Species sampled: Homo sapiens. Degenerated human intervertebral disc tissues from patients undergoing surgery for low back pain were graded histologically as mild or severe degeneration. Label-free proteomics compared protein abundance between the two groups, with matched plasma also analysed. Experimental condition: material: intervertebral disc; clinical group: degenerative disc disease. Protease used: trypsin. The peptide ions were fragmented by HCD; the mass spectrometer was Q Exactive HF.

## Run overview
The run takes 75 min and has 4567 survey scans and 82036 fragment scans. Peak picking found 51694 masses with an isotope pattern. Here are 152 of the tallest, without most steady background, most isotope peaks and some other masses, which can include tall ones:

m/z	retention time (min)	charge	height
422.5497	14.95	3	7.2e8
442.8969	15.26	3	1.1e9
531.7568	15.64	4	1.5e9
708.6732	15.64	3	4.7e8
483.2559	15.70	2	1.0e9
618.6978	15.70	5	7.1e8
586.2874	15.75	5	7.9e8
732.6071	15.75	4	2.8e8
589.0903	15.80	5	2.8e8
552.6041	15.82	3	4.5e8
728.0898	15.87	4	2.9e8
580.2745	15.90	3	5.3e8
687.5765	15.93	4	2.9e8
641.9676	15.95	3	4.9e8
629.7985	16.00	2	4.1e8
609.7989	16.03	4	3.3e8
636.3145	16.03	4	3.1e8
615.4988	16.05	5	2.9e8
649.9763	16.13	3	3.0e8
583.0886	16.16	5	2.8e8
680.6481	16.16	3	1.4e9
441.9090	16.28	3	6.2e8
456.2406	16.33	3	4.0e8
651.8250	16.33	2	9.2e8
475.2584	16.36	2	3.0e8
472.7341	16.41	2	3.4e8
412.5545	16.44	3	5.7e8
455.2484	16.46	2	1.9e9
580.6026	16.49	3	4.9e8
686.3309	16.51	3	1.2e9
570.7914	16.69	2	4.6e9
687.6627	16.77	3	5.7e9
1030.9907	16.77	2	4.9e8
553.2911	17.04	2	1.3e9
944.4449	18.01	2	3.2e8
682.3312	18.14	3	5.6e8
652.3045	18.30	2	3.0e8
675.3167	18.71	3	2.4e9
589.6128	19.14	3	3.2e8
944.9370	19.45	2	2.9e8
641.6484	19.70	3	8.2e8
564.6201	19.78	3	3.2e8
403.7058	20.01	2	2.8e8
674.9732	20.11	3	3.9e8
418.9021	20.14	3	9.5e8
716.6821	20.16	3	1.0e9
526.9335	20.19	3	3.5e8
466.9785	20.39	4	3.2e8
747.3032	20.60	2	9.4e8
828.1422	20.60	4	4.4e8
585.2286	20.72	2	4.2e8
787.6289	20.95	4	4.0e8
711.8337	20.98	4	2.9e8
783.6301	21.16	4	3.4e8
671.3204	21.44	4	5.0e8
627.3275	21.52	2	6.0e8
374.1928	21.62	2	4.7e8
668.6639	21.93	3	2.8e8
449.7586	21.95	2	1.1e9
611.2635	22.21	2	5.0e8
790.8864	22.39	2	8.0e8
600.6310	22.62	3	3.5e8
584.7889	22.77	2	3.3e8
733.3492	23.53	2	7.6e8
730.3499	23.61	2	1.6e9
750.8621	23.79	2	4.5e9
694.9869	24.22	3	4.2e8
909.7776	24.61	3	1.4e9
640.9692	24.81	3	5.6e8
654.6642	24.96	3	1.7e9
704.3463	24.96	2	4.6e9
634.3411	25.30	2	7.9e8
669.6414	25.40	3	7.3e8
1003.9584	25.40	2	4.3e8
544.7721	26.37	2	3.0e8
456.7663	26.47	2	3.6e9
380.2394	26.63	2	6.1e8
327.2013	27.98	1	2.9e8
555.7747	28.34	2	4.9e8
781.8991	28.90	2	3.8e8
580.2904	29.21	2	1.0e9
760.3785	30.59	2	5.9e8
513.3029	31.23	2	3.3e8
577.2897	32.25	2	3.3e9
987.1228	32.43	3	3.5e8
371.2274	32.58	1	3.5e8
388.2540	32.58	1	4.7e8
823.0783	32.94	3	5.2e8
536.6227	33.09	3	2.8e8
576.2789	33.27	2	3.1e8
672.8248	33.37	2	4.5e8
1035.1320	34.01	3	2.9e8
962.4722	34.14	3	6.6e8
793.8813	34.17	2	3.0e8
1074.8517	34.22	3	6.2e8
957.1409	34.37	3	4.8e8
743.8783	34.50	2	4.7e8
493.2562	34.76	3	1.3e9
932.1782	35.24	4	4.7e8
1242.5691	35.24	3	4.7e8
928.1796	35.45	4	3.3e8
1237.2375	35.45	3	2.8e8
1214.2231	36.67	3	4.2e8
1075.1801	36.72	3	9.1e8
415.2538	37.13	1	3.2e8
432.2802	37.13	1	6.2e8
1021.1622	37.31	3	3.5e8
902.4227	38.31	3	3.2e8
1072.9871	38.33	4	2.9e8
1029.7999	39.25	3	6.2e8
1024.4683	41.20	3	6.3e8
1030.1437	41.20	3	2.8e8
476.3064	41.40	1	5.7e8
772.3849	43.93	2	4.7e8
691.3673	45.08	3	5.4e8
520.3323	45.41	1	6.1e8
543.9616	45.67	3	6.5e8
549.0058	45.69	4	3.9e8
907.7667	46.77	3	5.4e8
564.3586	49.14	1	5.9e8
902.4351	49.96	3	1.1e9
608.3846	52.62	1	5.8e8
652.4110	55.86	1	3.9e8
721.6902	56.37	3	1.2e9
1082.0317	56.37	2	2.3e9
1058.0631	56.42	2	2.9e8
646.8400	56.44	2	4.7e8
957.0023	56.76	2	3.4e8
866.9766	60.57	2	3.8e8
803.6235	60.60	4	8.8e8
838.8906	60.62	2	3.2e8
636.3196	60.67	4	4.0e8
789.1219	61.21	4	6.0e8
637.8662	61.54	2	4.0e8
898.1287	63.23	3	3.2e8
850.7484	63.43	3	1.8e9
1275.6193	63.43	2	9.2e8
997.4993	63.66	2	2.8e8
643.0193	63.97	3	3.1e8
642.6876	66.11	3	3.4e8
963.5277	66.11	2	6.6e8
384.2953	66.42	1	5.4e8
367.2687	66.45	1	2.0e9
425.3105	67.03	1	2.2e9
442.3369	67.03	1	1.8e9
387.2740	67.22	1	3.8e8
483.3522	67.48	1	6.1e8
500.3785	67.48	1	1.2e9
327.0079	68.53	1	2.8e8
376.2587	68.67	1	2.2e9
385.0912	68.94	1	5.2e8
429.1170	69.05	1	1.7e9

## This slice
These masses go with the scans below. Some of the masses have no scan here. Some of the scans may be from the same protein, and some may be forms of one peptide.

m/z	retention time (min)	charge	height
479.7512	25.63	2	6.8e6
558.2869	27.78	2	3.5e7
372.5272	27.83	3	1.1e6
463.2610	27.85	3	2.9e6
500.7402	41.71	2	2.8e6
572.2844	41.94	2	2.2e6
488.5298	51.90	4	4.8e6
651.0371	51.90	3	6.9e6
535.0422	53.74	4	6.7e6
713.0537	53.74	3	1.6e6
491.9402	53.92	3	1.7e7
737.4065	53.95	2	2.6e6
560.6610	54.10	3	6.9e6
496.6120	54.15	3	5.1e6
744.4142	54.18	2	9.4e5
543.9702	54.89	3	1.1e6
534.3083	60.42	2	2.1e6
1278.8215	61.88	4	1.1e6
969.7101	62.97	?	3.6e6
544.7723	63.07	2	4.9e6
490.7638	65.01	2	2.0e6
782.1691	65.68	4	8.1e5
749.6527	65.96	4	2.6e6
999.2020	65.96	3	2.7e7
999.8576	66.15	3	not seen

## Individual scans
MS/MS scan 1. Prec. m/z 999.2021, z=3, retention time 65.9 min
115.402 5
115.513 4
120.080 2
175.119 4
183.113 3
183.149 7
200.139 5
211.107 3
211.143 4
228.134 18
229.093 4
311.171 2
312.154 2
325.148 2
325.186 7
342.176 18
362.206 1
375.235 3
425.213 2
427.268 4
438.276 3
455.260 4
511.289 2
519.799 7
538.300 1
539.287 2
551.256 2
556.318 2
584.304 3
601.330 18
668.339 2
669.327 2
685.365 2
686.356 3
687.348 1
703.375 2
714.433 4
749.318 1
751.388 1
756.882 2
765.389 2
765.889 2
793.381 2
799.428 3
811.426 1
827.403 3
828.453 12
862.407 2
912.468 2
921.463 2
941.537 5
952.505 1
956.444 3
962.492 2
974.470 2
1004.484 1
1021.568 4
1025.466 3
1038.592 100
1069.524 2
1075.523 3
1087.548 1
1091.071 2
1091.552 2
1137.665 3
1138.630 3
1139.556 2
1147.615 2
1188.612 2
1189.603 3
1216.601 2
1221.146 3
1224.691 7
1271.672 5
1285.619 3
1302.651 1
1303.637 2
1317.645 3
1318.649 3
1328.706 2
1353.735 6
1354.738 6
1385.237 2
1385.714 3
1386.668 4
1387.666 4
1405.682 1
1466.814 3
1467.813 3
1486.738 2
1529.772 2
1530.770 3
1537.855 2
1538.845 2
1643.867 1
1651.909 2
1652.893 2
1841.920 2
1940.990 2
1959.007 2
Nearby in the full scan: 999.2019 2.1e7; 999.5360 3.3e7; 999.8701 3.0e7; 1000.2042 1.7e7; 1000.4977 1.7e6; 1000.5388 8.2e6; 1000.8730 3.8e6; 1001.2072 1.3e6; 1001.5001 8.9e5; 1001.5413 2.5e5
Proposed sequence: LNNLTFLYLDHNALESVPLNLPESLR
Chance of being right: 99%
Protein: Mimecan (OGN, P20774)
Marked peaks:
- immonium F, 120.080
- y(1), 175.119
- int. PL-CO, 183.149
- a(2), 200.139
- b(2)-NH3, 211.107
- int. PL, 211.143
- b(2), 228.134
- int. NN, 229.093
- b(3)-NH3, 325.148
- int. PLN, 325.186
- b(3), 342.176
- int. LTF, 362.206
- y(3), 375.235
- a(4), 427.268
- b(4), 455.260
- y(9)-NH3++, 511.289
- y(9)++, 519.799
- b(5)-H2O, 538.300
- y(5)-NH3, 584.304
- y(5), 601.330
- b(6)-H2O, 685.365
- b(6)-NH3, 686.356
- b(6), 703.375
- b(13)-NH3++, 756.882
- b(13)++, 765.389
- b(13)++ M+1, 765.889
- b(7)-NH3, 799.428
- y(7)-NH3, 811.426
- y(7), 828.453
- b(16)-NH3++, 921.463
- y(8), 941.537
- b(8)-NH3, 962.492
- y(9)-NH3, 1021.568
- y(9), 1038.592
- y(10), 1137.665
- y(11), 1224.691
- y(12), 1353.735
- y(12) M+1, 1354.738
- y(13), 1466.814
- y(13) M+1, 1467.813
- b(13), 1529.772
- b(13) M+1, 1530.770
- y(14), 1537.855
- y(15), 1651.909

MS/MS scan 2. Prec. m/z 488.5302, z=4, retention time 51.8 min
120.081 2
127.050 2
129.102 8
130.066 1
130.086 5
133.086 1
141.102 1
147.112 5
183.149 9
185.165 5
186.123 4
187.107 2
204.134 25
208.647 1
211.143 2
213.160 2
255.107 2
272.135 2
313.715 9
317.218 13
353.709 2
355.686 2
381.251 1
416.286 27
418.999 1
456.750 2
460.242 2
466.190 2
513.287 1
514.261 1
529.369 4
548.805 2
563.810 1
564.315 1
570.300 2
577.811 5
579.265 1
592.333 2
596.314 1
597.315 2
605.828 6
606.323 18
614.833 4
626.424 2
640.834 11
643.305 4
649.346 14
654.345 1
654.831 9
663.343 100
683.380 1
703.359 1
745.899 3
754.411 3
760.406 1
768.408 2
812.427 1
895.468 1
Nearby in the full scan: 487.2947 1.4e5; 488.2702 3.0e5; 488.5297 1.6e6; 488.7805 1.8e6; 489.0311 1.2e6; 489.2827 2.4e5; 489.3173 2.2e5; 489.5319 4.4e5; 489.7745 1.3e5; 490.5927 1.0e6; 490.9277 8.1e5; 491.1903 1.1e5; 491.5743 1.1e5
Proposed sequence: DRIEEIRLEGNPIVLGK
Chance of being right: 99%
Protein: Mimecan (OGN, P20774)
Marked peaks:
- y(1)-H2O, 129.102
- y(1)-NH3, 130.086
- y(1), 147.112
- int. PI-CO, 183.149
- int. IV-CO, 185.165
- y(2)-H2O, 186.123
- y(2)-NH3, 187.107
- y(2), 204.134
- y(4)++, 208.647
- int. PI, 211.143
- int. IV, 213.160
- b(2)-NH3, 255.107
- b(2), 272.135
- y(6)++, 313.715
- y(3), 317.218
- y(4), 416.286
- b(7)++, 456.750
- b(8)++, 513.287
- b(4), 514.261
- y(5), 529.369
- b(9)++, 577.811
- b(10)-H2O++, 597.315
- b(10)++, 606.323
- y(6), 626.424
- b(5), 643.305
- b(11)-H2O++, 654.345
- b(11)-NH3++, 654.831
- b(11)++, 663.343
- b(12)-NH3++, 703.359
- b(13)++, 768.408
- b(7)-NH3, 895.468

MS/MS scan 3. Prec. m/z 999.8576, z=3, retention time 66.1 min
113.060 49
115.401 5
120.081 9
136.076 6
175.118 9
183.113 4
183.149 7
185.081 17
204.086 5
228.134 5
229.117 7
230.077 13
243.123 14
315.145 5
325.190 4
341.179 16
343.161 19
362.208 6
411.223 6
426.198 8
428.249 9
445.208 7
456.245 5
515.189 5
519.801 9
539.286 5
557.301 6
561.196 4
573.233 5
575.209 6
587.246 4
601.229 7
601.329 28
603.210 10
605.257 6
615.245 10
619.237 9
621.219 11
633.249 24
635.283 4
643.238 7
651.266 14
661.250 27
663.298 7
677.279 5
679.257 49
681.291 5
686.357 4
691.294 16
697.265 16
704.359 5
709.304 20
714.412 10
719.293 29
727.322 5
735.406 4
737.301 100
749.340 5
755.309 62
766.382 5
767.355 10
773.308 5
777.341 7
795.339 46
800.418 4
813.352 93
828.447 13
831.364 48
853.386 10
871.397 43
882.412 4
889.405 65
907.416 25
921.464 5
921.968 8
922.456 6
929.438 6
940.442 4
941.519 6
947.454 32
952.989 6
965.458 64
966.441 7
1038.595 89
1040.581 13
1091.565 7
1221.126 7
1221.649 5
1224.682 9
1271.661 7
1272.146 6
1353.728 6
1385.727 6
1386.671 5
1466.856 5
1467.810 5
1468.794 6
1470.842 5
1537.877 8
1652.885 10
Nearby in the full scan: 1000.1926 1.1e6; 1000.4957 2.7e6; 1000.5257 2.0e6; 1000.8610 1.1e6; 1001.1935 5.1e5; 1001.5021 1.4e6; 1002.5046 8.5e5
Proposed sequence: LNN[Deamidated]LTFLYLDHN[Deamidated]ALESVPLNLPESLR
Chance of being right: 50%
Runners-up: LN[Deamidated]NLTFLYLDHN[Deamidated]ALESVPLNLPESLR (50%)
The fragments leave the site open.
Protein: Mimecan (OGN, P20774)
Marked peaks under the best match:
- immonium F, 120.081
- immonium Y, 136.076
- y(1), 175.118
- b(2), 228.134
- b(3), 343.161
- a(4), 428.249
- b(4), 456.245
- y(9)++, 519.801
- b(5)-H2O, 539.286
- y(5), 601.329
- b(6)-H2O, 686.357
- b(6), 704.359
- y(6), 714.412
- b(13)++, 766.382
- b(7)-NH3, 800.418
- y(7), 828.447
- y(17)++, 952.989
- y(9), 1038.595
- y(21)++, 1221.126
- y(11), 1224.682
- y(22)++, 1271.661
- y(12), 1353.728
- y(24)++, 1385.727
- y(15), 1652.885

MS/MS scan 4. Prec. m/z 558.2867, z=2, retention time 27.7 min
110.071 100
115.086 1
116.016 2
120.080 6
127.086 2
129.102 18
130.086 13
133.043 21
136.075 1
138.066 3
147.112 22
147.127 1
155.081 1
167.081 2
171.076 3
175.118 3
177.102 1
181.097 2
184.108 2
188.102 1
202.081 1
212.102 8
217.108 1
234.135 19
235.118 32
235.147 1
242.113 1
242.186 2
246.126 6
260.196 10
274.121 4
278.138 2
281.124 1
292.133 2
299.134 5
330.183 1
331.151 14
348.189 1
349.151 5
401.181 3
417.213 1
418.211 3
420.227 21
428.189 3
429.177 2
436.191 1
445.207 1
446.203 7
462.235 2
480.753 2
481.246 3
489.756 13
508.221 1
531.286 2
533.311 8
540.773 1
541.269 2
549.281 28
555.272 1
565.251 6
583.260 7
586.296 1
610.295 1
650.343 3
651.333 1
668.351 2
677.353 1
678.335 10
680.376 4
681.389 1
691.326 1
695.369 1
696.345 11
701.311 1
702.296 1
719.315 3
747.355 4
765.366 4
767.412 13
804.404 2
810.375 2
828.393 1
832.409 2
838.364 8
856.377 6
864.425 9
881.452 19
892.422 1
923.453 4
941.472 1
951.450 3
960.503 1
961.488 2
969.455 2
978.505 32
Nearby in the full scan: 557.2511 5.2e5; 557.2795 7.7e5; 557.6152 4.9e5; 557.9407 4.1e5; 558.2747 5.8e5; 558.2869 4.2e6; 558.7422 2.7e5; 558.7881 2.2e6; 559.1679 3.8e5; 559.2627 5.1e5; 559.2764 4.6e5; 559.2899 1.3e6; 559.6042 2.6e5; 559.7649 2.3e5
Proposed sequence: HPNSFIC[Carbamidomethyl]LK
Chance of being right: 99%
Protein: Mimecan (OGN, P20774)
Marked peaks:
- immonium H, 110.071
- immonium F, 120.080
- y(1)-H2O, 129.102
- y(1)-NH3, 130.086
- immonium C(cam), 133.043
- y(1), 147.112
- int. PN-CO, 184.108
- int. NS, 202.081
- int. PN, 212.102
- b(2)-H2O, 217.108
- b(2), 235.118
- y(2)-H2O, 242.186
- int. IC[Carbamidomethyl]-CO, 246.126
- y(2), 260.196
- int. IC[Carbamidomethyl], 274.121
- int. PNS-H2O, 281.124
- b(5)++, 292.133
- int. PNS, 299.134
- b(3)-H2O, 331.151
- int. SFI, 348.189
- int. NSF, 349.151
- y(3), 420.227
- b(4), 436.191
- int. PNSF, 446.203
- int. NSFI, 462.235
- y(8)-H2O++, 480.753
- y(8)-NH3++, 481.246
- y(8)++, 489.756
- int. SFIC[Carbamidomethyl], 508.221
- y(4), 533.311
- precursor-H2O++, 549.281
- b(5)-H2O, 565.251
- b(5), 583.260
- a(6), 668.351
- b(6)-H2O, 678.335
- y(5), 680.376
- b(6), 696.345
- int. PNSFIC[Carbamidomethyl], 719.315
- y(6), 767.412
- b(7)-H2O, 838.364
- b(7), 856.377
- y(7)-NH3, 864.425
- y(7), 881.452
- b(8)-H2O, 951.450
- y(8)-H2O, 960.503
- b(8), 969.455
- y(8), 978.505

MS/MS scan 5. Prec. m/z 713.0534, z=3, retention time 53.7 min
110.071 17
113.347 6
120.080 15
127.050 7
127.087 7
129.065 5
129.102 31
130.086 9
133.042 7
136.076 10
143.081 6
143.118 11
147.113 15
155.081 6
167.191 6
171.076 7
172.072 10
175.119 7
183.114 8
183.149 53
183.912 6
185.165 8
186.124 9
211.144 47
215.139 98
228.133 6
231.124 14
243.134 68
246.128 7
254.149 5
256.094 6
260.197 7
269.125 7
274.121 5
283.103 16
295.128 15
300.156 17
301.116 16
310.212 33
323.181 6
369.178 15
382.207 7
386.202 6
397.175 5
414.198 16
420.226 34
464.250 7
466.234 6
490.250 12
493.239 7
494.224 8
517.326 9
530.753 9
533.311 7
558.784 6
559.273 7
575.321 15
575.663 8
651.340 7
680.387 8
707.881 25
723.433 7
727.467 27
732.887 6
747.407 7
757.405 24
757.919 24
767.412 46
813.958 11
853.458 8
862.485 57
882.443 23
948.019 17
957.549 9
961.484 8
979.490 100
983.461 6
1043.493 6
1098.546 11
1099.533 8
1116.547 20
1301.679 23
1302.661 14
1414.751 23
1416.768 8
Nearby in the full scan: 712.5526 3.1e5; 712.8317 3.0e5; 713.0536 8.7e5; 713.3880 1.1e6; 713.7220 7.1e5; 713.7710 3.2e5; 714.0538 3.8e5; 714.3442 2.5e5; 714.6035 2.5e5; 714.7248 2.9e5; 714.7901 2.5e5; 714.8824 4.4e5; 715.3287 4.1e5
Compared with scan 4, the neutral mass is about 1021.58 Da heavier. The peaks in common include scan 4's y(1), y(2), y(3), y(4), y(5) and y(6).
Proposed sequence: LEGNPIVLGKHPN[Deamidated]SFIC[Carbamidomethyl]LK
Chance of being right: 99%
Protein: Mimecan (OGN, P20774)
Marked peaks:
- immonium H, 110.071
- immonium F, 120.080
- y(1)-H2O, 129.102
- y(1)-NH3, 130.086
- immonium C(cam), 133.042
- y(1), 147.113
- int. GN, 172.072
- int. PI-CO, 183.149
- int. GK, 186.124
- int. PI, 211.144
- a(2), 215.139
- b(2), 243.134
- int. IC[Carbamidomethyl]-CO, 246.128
- y(2), 260.197
- int. GNP, 269.125
- int. IC[Carbamidomethyl], 274.121
- int. EGN-H2O, 283.103
- b(3), 300.156
- int. EGN, 301.116
- int. PIV, 310.212
- int. GKH, 323.181
- int. GNPI, 382.207
- a(4), 386.202
- b(4)-NH3, 397.175
- b(4), 414.198
- y(3), 420.226
- y(8)++, 490.250
- b(5)-H2O, 493.239
- b(5)-NH3, 494.224
- y(4), 533.311
- y(9)++, 558.784
- y(11)++, 651.340
- y(5), 680.387
- y(12)++, 707.881
- y(13)++, 757.405
- y(6), 767.412
- y(14)++, 813.958
- y(15)++, 862.485
- y(7), 882.443
- y(17)++, 948.019
- y(8)-H2O, 961.484
- y(8), 979.490
- y(9)-H2O, 1098.546
- y(9)-NH3, 1099.533
- y(9), 1116.547
- y(11), 1301.679
- y(12), 1414.751

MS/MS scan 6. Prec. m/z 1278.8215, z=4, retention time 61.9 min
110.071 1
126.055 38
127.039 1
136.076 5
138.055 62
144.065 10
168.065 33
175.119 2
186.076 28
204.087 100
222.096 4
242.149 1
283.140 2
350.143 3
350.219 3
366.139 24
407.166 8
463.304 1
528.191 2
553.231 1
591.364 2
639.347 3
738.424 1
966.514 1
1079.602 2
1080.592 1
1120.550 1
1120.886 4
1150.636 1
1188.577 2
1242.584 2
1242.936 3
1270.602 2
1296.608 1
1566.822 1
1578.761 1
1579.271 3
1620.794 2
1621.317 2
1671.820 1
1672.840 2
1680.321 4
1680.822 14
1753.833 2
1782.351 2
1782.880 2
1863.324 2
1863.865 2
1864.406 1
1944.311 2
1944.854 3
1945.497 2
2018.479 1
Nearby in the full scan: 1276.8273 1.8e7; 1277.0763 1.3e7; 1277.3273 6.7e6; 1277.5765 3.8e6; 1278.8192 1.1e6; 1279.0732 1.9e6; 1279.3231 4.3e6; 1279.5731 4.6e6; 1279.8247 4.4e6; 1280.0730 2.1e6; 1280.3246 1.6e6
Proposed sequence: VIHLQFNNIASITDDTFC[Carbamidomethyl]KANDTSYIR carrying about 1956 Da of N-glycan of unsettled composition
Chance of being right: 90%
Protein: Mimecan (OGN, P20774)
Marked peaks:
- immonium H, 110.071
- immonium Y, 136.076
- ox HexNAc fragment, 138.055
- ox HexNAc fragment, 144.065
- ox HexNAc-2H2O, 168.065
- y(1), 175.119
- ox HexNAc-H2O, 186.076
- ox HexNAc, 204.087
- int. LQ, 242.149
- b(3), 350.219
- ox HexHexNAc, 366.139
- b(4), 463.304
- ox Hex2HexNAc, 528.191
- b(5), 591.364
- y(5), 639.347
- b(6), 738.424
- b(8), 966.514
- b(9), 1079.602
- Y1+++, 1120.550
- Y1+++ M+1, 1120.886
- b(10), 1150.636
- b(14), 1566.822
- Y0++, 1578.761
- Y0++ M+1, 1579.271
- Y1++, 1680.321
- Y1++ M+1, 1680.822

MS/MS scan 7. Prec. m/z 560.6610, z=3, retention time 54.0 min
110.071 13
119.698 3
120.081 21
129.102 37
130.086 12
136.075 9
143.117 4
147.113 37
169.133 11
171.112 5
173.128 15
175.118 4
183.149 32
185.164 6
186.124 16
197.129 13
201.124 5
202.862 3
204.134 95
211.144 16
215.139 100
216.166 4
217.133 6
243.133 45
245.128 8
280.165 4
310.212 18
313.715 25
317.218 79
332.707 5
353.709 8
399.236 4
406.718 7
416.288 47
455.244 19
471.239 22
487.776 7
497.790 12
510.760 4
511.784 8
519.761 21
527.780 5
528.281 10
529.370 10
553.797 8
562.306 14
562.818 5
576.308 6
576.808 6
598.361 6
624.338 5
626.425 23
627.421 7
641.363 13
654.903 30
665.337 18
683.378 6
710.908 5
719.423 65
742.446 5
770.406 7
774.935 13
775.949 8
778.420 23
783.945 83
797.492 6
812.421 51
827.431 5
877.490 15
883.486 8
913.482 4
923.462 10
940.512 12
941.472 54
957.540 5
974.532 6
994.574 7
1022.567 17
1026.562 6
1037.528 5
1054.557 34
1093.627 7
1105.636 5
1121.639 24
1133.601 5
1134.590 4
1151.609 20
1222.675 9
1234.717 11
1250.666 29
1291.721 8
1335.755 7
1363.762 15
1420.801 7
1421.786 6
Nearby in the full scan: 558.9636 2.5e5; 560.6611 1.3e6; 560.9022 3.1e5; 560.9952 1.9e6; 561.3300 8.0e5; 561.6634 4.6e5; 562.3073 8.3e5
Compared with scan 2, this peptide measures about 271.13 Da lighter. Shared peaks include that scan's y(1), y(2), y(3), y(4), y(5), y(6) and y(6)++. Shifted by that mass, divided by the ion's charge: that scan's b(4) to 243.133 (b(2) here), b(11)++ to 527.780 (b(9)++ here).
Proposed sequence: IEEIRLEGNPIVLGK
Chance of being right: 99%
Protein: Mimecan (OGN, P20774)
Marked peaks:
- y(1)-H2O, 129.102
- y(1)-NH3, 130.086
- int. LG-CO, 143.117
- y(1), 147.113
- int. LG, 171.112
- int. PI-CO, 183.149
- y(2)-H2O, 186.124
- y(2), 204.134
- int. PI, 211.144
- a(2), 215.139
- b(2), 243.133
- int. PIV, 310.212
- y(6)++, 313.715
- y(3), 317.218
- int. EIR, 399.236
- y(4), 416.288
- b(9)++, 527.780
- int. EEIR, 528.281
- y(5), 529.370
- b(10)++, 576.308
- b(10)++ M+1, 576.808
- y(11)++, 598.361
- b(5)-NH3, 624.338
- y(6), 626.425
- b(5), 641.363
- y(12)++, 654.903
- y(13)-NH3++, 710.908
- y(13)++, 719.423
- y(14)-H2O++, 774.935
- y(14)++, 783.945
- y(8), 797.492
- b(7), 883.486
- b(8), 940.512
- a(9), 1026.562
- b(9)-NH3, 1037.528
- b(9), 1054.557
- b(10)-H2O, 1133.601
- b(10)-NH3, 1134.590
- b(10), 1151.609
- a(12), 1335.755
- b(12), 1363.762
- y(13)-NH3, 1420.801

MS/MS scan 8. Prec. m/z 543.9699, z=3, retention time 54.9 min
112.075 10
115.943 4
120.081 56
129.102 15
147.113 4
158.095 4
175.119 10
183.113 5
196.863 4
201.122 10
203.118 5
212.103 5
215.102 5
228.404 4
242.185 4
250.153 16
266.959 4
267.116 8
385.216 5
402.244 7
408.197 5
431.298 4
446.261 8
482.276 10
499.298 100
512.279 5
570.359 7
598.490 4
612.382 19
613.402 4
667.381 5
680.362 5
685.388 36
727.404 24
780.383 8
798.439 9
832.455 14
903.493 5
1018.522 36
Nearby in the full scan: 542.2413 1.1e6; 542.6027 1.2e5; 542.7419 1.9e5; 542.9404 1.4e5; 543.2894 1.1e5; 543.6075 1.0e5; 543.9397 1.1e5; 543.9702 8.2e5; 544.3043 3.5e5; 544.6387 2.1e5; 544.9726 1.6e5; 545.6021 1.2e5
Proposed sequence: KLTAK[Formyl]DFADIPNLR
Chance of being right: 90%
Protein: Mimecan (OGN, P20774)
Marked peaks:
- immonium F, 120.081
- y(1)-NH3, 158.095
- y(1), 175.119
- int. PN, 212.103
- b(2), 242.185
- y(4)++, 250.153
- y(3)-NH3, 385.216
- y(3), 402.244
- y(4)-NH3, 482.276
- y(4), 499.298
- b(5), 570.359
- y(5), 612.382
- b(6)-H2O, 667.381
- b(6), 685.388
- y(6), 727.404
- y(7), 798.439
- b(7), 832.455
- b(8), 903.493
- b(9), 1018.522

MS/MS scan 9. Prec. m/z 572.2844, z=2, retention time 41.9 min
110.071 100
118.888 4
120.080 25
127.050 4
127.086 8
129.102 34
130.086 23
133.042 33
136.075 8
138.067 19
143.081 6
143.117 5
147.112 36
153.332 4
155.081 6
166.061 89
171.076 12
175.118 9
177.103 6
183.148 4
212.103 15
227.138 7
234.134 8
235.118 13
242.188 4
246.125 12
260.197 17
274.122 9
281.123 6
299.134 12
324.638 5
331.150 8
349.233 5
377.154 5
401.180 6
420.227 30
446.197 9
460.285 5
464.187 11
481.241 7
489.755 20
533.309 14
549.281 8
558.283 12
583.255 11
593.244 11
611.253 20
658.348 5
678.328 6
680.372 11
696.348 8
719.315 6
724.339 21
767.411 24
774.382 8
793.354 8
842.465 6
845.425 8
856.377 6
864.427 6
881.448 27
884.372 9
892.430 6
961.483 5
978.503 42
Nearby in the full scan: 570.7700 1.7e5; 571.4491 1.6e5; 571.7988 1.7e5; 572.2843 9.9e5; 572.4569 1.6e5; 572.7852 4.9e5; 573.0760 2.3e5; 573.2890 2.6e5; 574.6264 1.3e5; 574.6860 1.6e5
Compared with scan 4, the neutral mass is about 28.00 Da heavier. Shared peaks include scan 4's y(2), y(3), y(4), y(5), y(6), y(7), y(8) and y(8)++. Shifted by that mass: that scan's b(4) to 464.187, b(5) to 611.253, b(6) to 724.339, b(7) to 884.372.
Proposed sequence: [Formyl]-HPNSFIC[Carbamidomethyl]LK
Chance of being right: 90%
Protein: Mimecan (OGN, P20774)
Marked peaks:
- immonium H, 110.071
- immonium F, 120.080
- y(1)-H2O, 129.102
- y(1)-NH3, 130.086
- immonium C(cam), 133.042
- a(1), 138.067
- y(1), 147.112
- b(1), 166.061
- int. PN, 212.103
- a(2), 235.118
- int. IC[Carbamidomethyl]-CO, 246.125
- y(2), 260.197
- int. IC[Carbamidomethyl], 274.122
- int. PNS-H2O, 281.123
- int. PNS, 299.134
- b(3), 377.154
- y(3), 420.227
- b(4), 464.187
- y(8)-NH3++, 481.241
- y(8)++, 489.755
- y(4), 533.309
- b(5)-H2O, 593.244
- b(5), 611.253
- y(5), 680.372
- a(6), 696.348
- int. PNSFIC[Carbamidomethyl], 719.315
- b(6), 724.339
- y(6), 767.411
- a(7), 856.377
- y(7)-NH3, 864.427
- y(7), 881.448
- b(7), 884.372
- y(8)-NH3, 961.483
- y(8), 978.503

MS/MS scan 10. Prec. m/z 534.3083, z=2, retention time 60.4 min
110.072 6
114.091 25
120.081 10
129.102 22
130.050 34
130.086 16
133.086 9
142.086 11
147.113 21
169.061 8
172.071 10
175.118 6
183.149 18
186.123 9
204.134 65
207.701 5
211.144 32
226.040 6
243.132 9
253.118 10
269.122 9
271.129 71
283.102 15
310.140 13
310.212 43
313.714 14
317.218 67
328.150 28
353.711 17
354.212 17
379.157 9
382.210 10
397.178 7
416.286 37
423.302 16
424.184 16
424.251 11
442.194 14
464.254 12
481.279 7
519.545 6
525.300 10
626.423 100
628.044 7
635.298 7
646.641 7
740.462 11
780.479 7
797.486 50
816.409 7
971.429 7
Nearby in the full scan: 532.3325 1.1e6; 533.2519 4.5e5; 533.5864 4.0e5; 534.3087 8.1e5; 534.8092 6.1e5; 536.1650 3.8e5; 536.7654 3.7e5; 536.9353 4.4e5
Against scan 7, this peptide measures about 612.36 Da lighter. Recurring here: scan 7's y(1), y(2), y(3), y(4), y(6), y(6)++ and y(8). Shifted by that mass: scan 7's b(7) to 271.129 (b(2) here), b(8) to 328.150 (b(3) here), b(9) to 442.194 (b(4) here).
Proposed sequence: [Formyl]-LEGNPIVLGK
Chance of being right: 85%
Runners-up: anything else (15%)
Protein: Mimecan (OGN, P20774)
Marked peaks:
- a(1), 114.091
- y(1)-H2O, 129.102
- y(1)-NH3, 130.086
- b(1), 142.086
- y(1), 147.113
- int. GN, 172.071
- int. PI-CO, 183.149
- y(2)-H2O, 186.123
- y(2), 204.134
- int. PI, 211.144
- a(2), 243.132
- b(2)-H2O, 253.118
- int. GNP, 269.122
- b(2), 271.129
- b(3)-H2O, 310.140
- int. PIV, 310.212
- y(6)++, 313.714
- y(3), 317.218
- b(3), 328.150
- int. GNPI, 382.210
- y(4), 416.286
- b(4)-H2O, 424.184
- b(4), 442.194
- precursor-H2O++, 525.300
- y(6), 626.423
- b(6)-NH3, 635.298
- y(7), 740.462
- y(8), 797.486

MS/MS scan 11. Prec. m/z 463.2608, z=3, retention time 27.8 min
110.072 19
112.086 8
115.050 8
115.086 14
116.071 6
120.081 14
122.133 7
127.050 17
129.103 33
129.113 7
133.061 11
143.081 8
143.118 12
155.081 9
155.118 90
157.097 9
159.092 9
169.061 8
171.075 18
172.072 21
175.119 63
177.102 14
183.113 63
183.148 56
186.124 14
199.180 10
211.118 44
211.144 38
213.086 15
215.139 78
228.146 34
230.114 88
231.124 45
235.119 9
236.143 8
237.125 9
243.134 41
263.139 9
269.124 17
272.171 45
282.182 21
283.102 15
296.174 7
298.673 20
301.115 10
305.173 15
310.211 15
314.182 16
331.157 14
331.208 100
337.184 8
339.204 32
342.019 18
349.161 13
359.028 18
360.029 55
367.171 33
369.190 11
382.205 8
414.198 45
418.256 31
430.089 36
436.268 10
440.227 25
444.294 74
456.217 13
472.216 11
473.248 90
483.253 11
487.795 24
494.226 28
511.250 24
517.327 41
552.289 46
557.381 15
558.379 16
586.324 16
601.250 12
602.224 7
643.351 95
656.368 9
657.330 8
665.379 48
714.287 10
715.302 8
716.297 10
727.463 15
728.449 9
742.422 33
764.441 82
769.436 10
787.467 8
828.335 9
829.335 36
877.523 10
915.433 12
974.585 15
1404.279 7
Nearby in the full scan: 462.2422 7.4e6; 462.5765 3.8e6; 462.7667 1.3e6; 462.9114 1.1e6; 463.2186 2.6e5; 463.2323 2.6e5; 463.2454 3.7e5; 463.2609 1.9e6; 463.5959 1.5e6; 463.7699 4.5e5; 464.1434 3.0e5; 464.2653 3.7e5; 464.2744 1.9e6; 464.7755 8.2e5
Against scan 5, the neutral mass is about 749.38 Da lighter. Recurring here: scan 5's b(2) and b(4). Moved by the same mass: scan 5's y(7) to 133.061 (y(1) here), y(8) to 230.114 (y(2) here), y(9) to 367.171 (y(3) here), y(11) to 552.289 (y(5) here), y(12) to 665.379 (y(6) here).
Proposed sequence: LEGNPIVLGKHPN
Chance of being right: 99%
Protein: Mimecan (OGN, P20774)
Marked peaks:
- immonium H, 110.072
- y(1)-H2O, 115.050
- y(1), 133.061
- y(2)-NH3, 213.086
- a(2), 215.139
- y(2), 230.114
- b(2), 243.134
- int. GNP, 269.124
- int. EGN-H2O, 283.102
- int. EGN, 301.115
- int. PIV, 310.211
- y(3)-H2O, 349.161
- y(3), 367.171
- b(4), 414.198
- int. LGKH, 436.268
- a(5), 483.253
- y(9)++, 487.795
- b(5)-NH3, 494.226
- b(5), 511.250
- y(5), 552.289
- y(6), 665.379
- y(7), 764.441
- y(8), 877.523
- y(9), 974.585

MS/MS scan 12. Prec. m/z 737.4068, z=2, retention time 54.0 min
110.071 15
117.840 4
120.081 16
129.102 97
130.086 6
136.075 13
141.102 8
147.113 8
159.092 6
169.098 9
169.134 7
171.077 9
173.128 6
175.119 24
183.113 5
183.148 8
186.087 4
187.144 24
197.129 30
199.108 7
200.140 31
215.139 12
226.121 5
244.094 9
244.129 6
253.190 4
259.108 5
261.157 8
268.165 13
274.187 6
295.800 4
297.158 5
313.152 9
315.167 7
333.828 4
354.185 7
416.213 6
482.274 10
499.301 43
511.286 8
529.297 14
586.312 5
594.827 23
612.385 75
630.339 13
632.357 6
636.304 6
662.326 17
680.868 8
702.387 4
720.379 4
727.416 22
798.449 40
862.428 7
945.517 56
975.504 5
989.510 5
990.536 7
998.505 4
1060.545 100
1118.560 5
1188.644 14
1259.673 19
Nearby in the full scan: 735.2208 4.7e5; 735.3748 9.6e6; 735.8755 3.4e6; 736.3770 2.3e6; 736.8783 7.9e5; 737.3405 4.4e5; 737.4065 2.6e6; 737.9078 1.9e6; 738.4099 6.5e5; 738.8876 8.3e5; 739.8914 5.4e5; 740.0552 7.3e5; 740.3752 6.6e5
Against scan 8, the neutral mass is about 156.09 Da lighter. Shared peaks include that scan's y(1), y(4), y(5), y(6) and y(7). Shifted by that mass: scan 8's b(6) to 529.297 (b(5) here), b(9) to 862.428 (b(8) here).
Proposed sequence: LTAKDFADIPNLR
Chance of being right: 99%
Protein: Mimecan (OGN, P20774)
Marked peaks:
- immonium F, 120.081
- y(1), 175.119
- a(2), 187.144
- b(2)-H2O, 197.129
- int. AK, 200.140
- b(2), 215.139
- int. KD, 244.129
- b(3)-H2O, 268.165
- int. AKD, 315.167
- int. TAKD, 416.213
- y(4)-NH3, 482.274
- y(4), 499.301
- b(5)-H2O, 511.286
- b(5), 529.297
- y(10)-NH3++, 586.312
- y(10)++, 594.827
- y(5), 612.385
- y(11)++, 630.339
- y(12)++, 680.868
- y(6), 727.416
- y(7), 798.449
- b(8), 862.428
- y(8), 945.517
- b(9), 975.504
- y(9), 1060.545
- y(10), 1188.644
- y(11), 1259.673

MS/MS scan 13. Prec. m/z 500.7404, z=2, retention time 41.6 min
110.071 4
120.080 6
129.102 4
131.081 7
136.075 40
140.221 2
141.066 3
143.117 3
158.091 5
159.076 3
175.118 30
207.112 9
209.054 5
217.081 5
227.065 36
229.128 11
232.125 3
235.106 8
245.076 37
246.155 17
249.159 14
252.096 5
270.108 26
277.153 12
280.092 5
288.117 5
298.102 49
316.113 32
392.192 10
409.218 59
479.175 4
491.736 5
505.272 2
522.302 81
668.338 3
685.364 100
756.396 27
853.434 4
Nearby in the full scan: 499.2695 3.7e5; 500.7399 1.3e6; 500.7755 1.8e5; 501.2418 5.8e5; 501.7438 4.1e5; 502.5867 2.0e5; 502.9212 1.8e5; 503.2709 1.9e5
Proposed sequence: [Formyl]-ESAYLYAR
Chance of being right: 90%
Protein: Mimecan (OGN, P20774)
Marked peaks:
- int. SA-CO, 131.081
- immonium Y, 136.075
- int. SA-H2O, 141.066
- y(1)-NH3, 158.091
- int. SA, 159.076
- y(1), 175.118
- int. AY-CO, 207.112
- a(2), 217.081
- b(2)-H2O, 227.065
- y(2)-NH3, 229.128
- int. AY, 235.106
- b(2), 245.076
- y(2), 246.155
- int. YL-CO, 249.159
- int. YL, 277.153
- a(3), 288.117
- b(3)-H2O, 298.102
- b(3), 316.113
- y(3)-NH3, 392.192
- y(3), 409.218
- b(4), 479.175
- precursor-H2O++, 491.736
- y(4)-NH3, 505.272
- y(4), 522.302
- y(5)-NH3, 668.338
- y(5), 685.364
- y(6), 756.396

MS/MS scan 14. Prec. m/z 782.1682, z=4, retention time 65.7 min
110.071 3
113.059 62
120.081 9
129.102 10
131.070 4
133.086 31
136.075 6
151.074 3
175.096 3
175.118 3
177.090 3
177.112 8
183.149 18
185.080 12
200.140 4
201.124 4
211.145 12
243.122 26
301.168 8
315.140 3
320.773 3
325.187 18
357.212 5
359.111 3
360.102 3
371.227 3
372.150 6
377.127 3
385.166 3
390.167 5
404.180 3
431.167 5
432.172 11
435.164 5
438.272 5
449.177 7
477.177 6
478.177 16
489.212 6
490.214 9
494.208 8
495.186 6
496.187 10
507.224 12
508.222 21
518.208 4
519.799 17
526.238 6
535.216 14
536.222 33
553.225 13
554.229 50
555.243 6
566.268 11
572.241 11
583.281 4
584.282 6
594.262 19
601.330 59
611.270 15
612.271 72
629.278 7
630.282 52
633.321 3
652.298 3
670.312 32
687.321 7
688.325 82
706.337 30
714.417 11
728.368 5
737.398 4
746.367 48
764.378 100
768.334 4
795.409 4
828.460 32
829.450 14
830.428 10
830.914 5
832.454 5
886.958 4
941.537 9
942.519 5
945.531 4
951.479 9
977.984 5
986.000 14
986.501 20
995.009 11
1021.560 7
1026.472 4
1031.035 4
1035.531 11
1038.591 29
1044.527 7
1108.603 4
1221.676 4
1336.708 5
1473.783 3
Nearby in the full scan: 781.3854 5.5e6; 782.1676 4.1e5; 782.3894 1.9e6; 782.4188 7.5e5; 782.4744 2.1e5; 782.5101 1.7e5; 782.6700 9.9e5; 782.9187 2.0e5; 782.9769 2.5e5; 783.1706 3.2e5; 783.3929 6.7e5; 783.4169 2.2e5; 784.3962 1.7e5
Against scan 1, the neutral mass is about 130.06 Da heavier. The peaks in common include that scan's y(1), y(5), y(7), y(8), y(9) and y(9)++. Moved by the same mass, divided by the ion's charge: scan 1's b(13)++ to 830.428 (b(14)++ here).
Proposed sequence: KLN[Deamidated]NLTFLYLDHN[Deamidated]ALESVPLNLPESLR
Chance of being right: 90%
Runners-up: KLNN[Deamidated]LTFLYLDHN[Deamidated]ALESVPLNLPESLR (5%)
The fragments leave the site open.
Protein: Mimecan (OGN, P20774)
Marked peaks under the best match:
- immonium H, 110.071
- immonium F, 120.081
- immonium Y, 136.075
- y(1), 175.118
- y(5)++, 301.168
- int. PLN, 325.187
- b(3), 357.212
- int. PLNL, 438.272
- y(9)++, 519.799
- y(5), 601.330
- y(6), 714.417
- b(12)++, 737.398
- y(7), 828.460
- b(14)++, 830.428
- b(7), 832.454
- b(15)++, 886.958
- y(8), 941.537
- b(8), 945.531
- b(16)++, 951.479
- b(17)-H2O++, 986.000
- b(17)-NH3++, 986.501
- b(17)++, 995.009
- y(9)-NH3, 1021.560
- b(18)-H2O++, 1035.531
- y(9), 1038.591
- b(18)++, 1044.527
- b(9), 1108.603
- b(10), 1221.676
- b(11), 1336.708
- b(12), 1473.783

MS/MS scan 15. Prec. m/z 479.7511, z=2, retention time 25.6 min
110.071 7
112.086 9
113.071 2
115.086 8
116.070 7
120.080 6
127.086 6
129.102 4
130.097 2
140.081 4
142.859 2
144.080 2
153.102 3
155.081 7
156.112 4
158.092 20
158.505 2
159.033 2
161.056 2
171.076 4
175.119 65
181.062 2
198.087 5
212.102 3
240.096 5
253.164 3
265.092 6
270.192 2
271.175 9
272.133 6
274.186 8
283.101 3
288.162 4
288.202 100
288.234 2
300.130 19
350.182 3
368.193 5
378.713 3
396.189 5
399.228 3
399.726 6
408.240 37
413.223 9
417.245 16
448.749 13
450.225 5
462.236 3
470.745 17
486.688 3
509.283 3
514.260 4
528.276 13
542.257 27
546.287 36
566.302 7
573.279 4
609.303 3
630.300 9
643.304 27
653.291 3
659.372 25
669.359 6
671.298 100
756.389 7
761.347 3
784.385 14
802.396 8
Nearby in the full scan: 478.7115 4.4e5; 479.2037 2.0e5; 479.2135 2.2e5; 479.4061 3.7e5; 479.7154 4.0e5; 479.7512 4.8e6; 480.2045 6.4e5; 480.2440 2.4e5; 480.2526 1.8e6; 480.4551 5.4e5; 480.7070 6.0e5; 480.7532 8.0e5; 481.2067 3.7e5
Proposed sequence: [Formyl]-DRIEEIR
Chance of being right: 90%
Protein: Mimecan (OGN, P20774) (or a close relative)
Marked peaks:
- immonium R-NH3, 112.086
- y(1)-NH3, 158.092
- y(1), 175.119
- y(2)-H2O, 270.192
- y(2)-NH3, 271.175
- a(2), 272.133
- b(2)-NH3, 283.101
- y(2), 288.202
- b(2), 300.130
- b(3)-NH3, 396.189
- y(6)-NH3++, 399.726
- y(6)++, 408.240
- y(3), 417.245
- precursor-H2O++, 470.745
- a(4), 514.260
- y(4)-H2O, 528.276
- b(4), 542.257
- y(4), 546.287
- a(5), 643.304
- b(5)-H2O, 653.291
- y(5), 659.372
- b(5), 671.298
- a(6), 756.389
- b(6), 784.385

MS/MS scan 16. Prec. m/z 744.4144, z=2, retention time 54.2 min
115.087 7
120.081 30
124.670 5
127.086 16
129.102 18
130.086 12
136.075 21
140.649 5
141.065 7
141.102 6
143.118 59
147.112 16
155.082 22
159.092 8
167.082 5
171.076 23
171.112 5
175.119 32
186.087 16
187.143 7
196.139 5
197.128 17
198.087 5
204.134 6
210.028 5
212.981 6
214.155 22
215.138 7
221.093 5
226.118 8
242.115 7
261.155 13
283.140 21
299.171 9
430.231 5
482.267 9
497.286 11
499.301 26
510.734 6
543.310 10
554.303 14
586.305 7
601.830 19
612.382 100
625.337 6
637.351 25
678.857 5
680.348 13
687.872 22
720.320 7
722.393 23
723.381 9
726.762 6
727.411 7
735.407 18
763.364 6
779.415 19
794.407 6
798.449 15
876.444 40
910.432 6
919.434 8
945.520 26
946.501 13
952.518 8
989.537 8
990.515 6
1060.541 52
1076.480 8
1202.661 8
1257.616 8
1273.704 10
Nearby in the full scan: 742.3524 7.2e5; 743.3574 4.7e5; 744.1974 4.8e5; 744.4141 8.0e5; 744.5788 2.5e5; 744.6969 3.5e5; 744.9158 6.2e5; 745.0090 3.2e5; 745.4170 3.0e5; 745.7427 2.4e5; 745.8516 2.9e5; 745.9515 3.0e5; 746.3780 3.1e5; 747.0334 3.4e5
Against scan 12, this peptide measures about 14.02 Da heavier. Recurring here: that scan's b(2), y(1), y(4), y(5), y(6), y(7), y(8) and y(9). Shifted by that mass, divided by the ion's charge: that scan's b(5) to 543.310, b(8) to 876.444, b(9) to 989.537, y(10) to 1202.661, y(10)++ to 601.830.
Proposed sequence: LTAK[Methyl]DFADIPNLR
Chance of being right: 90%
Protein: Mimecan (OGN, P20774)
Marked peaks:
- immonium F, 120.081
- y(1), 175.119
- a(2), 187.143
- b(2)-H2O, 197.128
- int. AK[Methyl], 214.155
- b(2), 215.138
- int. TAK[Methyl]D, 430.231
- y(4)-NH3, 482.267
- y(4), 499.301
- b(5), 543.310
- y(10)++, 601.830
- y(5), 612.382
- y(11)++, 637.351
- y(12)-H2O++, 678.857
- y(12)++, 687.872
- y(6), 727.411
- precursor-H2O++, 735.407
- y(7), 798.449
- b(8), 876.444
- y(8), 945.520
- b(9), 989.537
- y(9), 1060.541
- y(10), 1202.661
- y(11), 1273.704

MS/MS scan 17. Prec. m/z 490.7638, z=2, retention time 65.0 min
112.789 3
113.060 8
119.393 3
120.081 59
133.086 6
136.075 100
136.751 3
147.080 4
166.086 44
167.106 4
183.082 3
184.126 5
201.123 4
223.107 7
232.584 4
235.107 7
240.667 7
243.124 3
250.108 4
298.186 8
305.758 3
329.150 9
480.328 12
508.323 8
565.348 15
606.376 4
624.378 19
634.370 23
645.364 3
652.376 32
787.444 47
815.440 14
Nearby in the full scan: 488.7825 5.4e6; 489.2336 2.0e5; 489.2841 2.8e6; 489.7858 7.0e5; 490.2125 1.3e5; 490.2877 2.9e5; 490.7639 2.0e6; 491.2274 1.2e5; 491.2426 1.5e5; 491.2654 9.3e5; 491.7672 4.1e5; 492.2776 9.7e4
Proposed sequence: [Formyl]-RLPIGSYF
Chance of being right: 75%
Runners-up: anything else (25%)
Protein: Mimecan (OGN, P20774), if the peptide is right
Marked peaks:
- immonium F, 120.081
- immonium Y, 136.075
- y(1), 166.086
- b(2), 298.186
- y(2), 329.150
- a(4), 480.328
- b(4), 508.323
- b(5), 565.348
- a(6), 624.378
- b(6)-H2O, 634.370
- b(6), 652.376
- a(7), 787.444
- b(7), 815.440

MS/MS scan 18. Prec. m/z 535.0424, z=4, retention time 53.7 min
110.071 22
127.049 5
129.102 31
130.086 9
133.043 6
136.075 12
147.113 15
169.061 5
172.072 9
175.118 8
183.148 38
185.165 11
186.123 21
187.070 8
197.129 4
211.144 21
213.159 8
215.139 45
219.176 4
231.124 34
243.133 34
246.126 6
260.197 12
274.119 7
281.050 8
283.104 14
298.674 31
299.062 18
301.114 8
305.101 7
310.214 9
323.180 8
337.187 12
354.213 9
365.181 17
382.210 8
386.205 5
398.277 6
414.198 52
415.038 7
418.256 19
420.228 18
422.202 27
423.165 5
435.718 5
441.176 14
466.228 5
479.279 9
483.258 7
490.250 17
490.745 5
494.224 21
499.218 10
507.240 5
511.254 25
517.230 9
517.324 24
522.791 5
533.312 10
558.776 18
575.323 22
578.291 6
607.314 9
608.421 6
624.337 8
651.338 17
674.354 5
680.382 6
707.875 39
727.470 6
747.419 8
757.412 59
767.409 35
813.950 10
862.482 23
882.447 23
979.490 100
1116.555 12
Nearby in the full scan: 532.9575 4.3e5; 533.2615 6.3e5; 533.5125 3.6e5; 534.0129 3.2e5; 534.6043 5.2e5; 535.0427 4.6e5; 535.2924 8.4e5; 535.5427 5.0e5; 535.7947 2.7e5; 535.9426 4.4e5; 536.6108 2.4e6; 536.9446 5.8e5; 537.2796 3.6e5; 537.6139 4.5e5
The same neutral mass as scan 5, in a different charge state and at about the same time. Shared peaks include scan 5's y(8)++, y(9), y(9)++, y(11)++, y(12)++, y(13)++, y(14)++ and y(15)++.
Proposed sequence: LEGNPIVLGKHPN[Deamidated]SFIC[Carbamidomethyl]LK
Chance of being right: 99%
Protein: Mimecan (OGN, P20774)
Marked peaks:
- immonium H, 110.071
- y(1)-H2O, 129.102
- y(1)-NH3, 130.086
- immonium C(cam), 133.043
- y(1), 147.113
- int. EG-H2O, 169.061
- int. GN, 172.072
- int. PI-CO, 183.148
- int. IV-CO, 185.165
- int. GK, 186.123
- int. EG, 187.070
- int. PI, 211.144
- int. IV, 213.159
- a(2), 215.139
- b(2), 243.133
- int. IC[Carbamidomethyl]-CO, 246.126
- y(2), 260.197
- int. IC[Carbamidomethyl], 274.119
- int. EGN-H2O, 283.104
- int. EGN, 301.114
- int. PIV, 310.214
- int. GNPI, 382.210
- a(4), 386.205
- int. VLGK, 398.277
- b(4), 414.198
- y(3), 420.228
- a(5), 483.258
- y(8)++, 490.250
- b(5)-NH3, 494.224
- b(5), 511.254
- y(4), 533.312
- y(9)++, 558.776
- y(15)+++, 575.323
- b(6)-NH3, 607.314
- b(6), 624.337
- y(11)++, 651.338
- y(5), 680.382
- y(12)++, 707.875
- y(13)++, 757.412
- y(6), 767.409
- y(14)++, 813.950
- y(15)++, 862.482
- y(7), 882.447
- y(8), 979.490
- y(9), 1116.555

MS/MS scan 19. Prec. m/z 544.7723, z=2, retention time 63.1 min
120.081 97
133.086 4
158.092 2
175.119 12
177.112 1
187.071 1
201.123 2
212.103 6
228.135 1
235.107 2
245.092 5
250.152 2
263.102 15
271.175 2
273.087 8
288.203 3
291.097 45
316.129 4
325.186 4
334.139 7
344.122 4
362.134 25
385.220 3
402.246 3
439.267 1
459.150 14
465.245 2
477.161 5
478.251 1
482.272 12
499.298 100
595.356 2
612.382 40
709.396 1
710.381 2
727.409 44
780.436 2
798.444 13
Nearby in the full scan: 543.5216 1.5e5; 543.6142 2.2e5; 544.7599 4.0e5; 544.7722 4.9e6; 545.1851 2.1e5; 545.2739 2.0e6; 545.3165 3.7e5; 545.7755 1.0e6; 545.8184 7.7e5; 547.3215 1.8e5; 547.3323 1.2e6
Relative to scan 8, the neutral mass is about 541.36 Da lighter. Recurring here: scan 8's y(1), y(3), y(4), y(4)++, y(5), y(6) and y(7). Moved by the same mass: that scan's b(7) to 291.097 (b(2) here), b(8) to 362.134 (b(3) here), b(9) to 477.161 (b(4) here).
Proposed sequence: [Formyl]-DFADIPNLR
Chance of being right: 85%
Runners-up: anything else (15%)
Protein: Mimecan (OGN, P20774)
Marked peaks:
- immonium F, 120.081
- y(1)-NH3, 158.092
- y(1), 175.119
- int. AD, 187.071
- int. PN, 212.103
- int. NL, 228.135
- y(4)++, 250.152
- a(2), 263.102
- y(2)-NH3, 271.175
- b(2)-H2O, 273.087
- y(2), 288.203
- b(2), 291.097
- int. IPN, 325.186
- a(3), 334.139
- b(3)-H2O, 344.122
- b(3), 362.134
- y(3)-NH3, 385.220
- y(3), 402.246
- b(4)-H2O, 459.150
- b(4), 477.161
- y(4)-NH3, 482.272
- y(4), 499.298
- y(5)-NH3, 595.356
- y(5), 612.382
- y(6)-H2O, 709.396
- y(6)-NH3, 710.381
- y(6), 727.409
- y(7)-H2O, 780.436
- y(7), 798.444

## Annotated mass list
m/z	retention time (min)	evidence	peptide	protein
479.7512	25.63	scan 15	[Formyl]-DRIEEIR	OGN (or a close relative)
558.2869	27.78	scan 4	HPNSFIC[Carbamidomethyl]LK	OGN
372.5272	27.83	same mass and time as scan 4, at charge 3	HPNSFIC[Carbamidomethyl]LK	OGN
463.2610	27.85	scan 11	LEGNPIVLGKHPN	OGN
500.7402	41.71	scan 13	[Formyl]-ESAYLYAR	OGN
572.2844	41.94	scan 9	[Formyl]-HPNSFIC[Carbamidomethyl]LK	OGN
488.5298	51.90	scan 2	DRIEEIRLEGNPIVLGK	OGN
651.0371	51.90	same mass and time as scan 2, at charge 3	DRIEEIRLEGNPIVLGK	OGN
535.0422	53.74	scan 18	LEGNPIVLGKHPN[Deamidated]SFIC[Carbamidomethyl]LK	OGN
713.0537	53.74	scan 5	LEGNPIVLGKHPN[Deamidated]SFIC[Carbamidomethyl]LK	OGN
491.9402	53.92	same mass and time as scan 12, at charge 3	LTAKDFADIPNLR	OGN
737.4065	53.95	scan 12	LTAKDFADIPNLR	OGN
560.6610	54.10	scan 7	IEEIRLEGNPIVLGK	OGN
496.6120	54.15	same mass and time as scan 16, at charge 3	LTAK[Methyl]DFADIPNLR	OGN
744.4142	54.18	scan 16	LTAK[Methyl]DFADIPNLR	OGN
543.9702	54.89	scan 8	KLTAK[Formyl]DFADIPNLR	OGN
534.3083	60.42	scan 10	[Formyl]-LEGNPIVLGK	OGN
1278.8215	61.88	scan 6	VIHLQFNNIASITDDTFC[Carbamidomethyl]KANDTSYIR, glycosylated (about 1956 Da of glycan, composition uncertain)	OGN
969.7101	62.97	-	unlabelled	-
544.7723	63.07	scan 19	[Formyl]-DFADIPNLR	OGN
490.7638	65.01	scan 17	[Formyl]-RLPIGSYF (uncertain)	OGN, if the peptide is right
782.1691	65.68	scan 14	KLN[Deamidated]NLTFLYLDHN[Deamidated]ALESVPLNLPESLR (site uncertain)	OGN
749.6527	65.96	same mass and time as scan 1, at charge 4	LNNLTFLYLDHNALESVPLNLPESLR	OGN
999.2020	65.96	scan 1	LNNLTFLYLDHNALESVPLNLPESLR	OGN
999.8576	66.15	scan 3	LNN[Deamidated]LTFLYLDHN[Deamidated]ALESVPLNLPESLR (site uncertain)	OGN

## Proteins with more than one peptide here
- Scans 1, 2, 3, 4, 5, 6, 7, 8, 9, 10, 11, 12, 13, 14, 15, 16, 18 and 19: 14 peptides of Mimecan (OGN, P20774). These scans cover residues 120-127, 133-146 and 211-290 of its 298 residues. 1 of the peptides could also come from a close relative. Scan 17 may belong here too.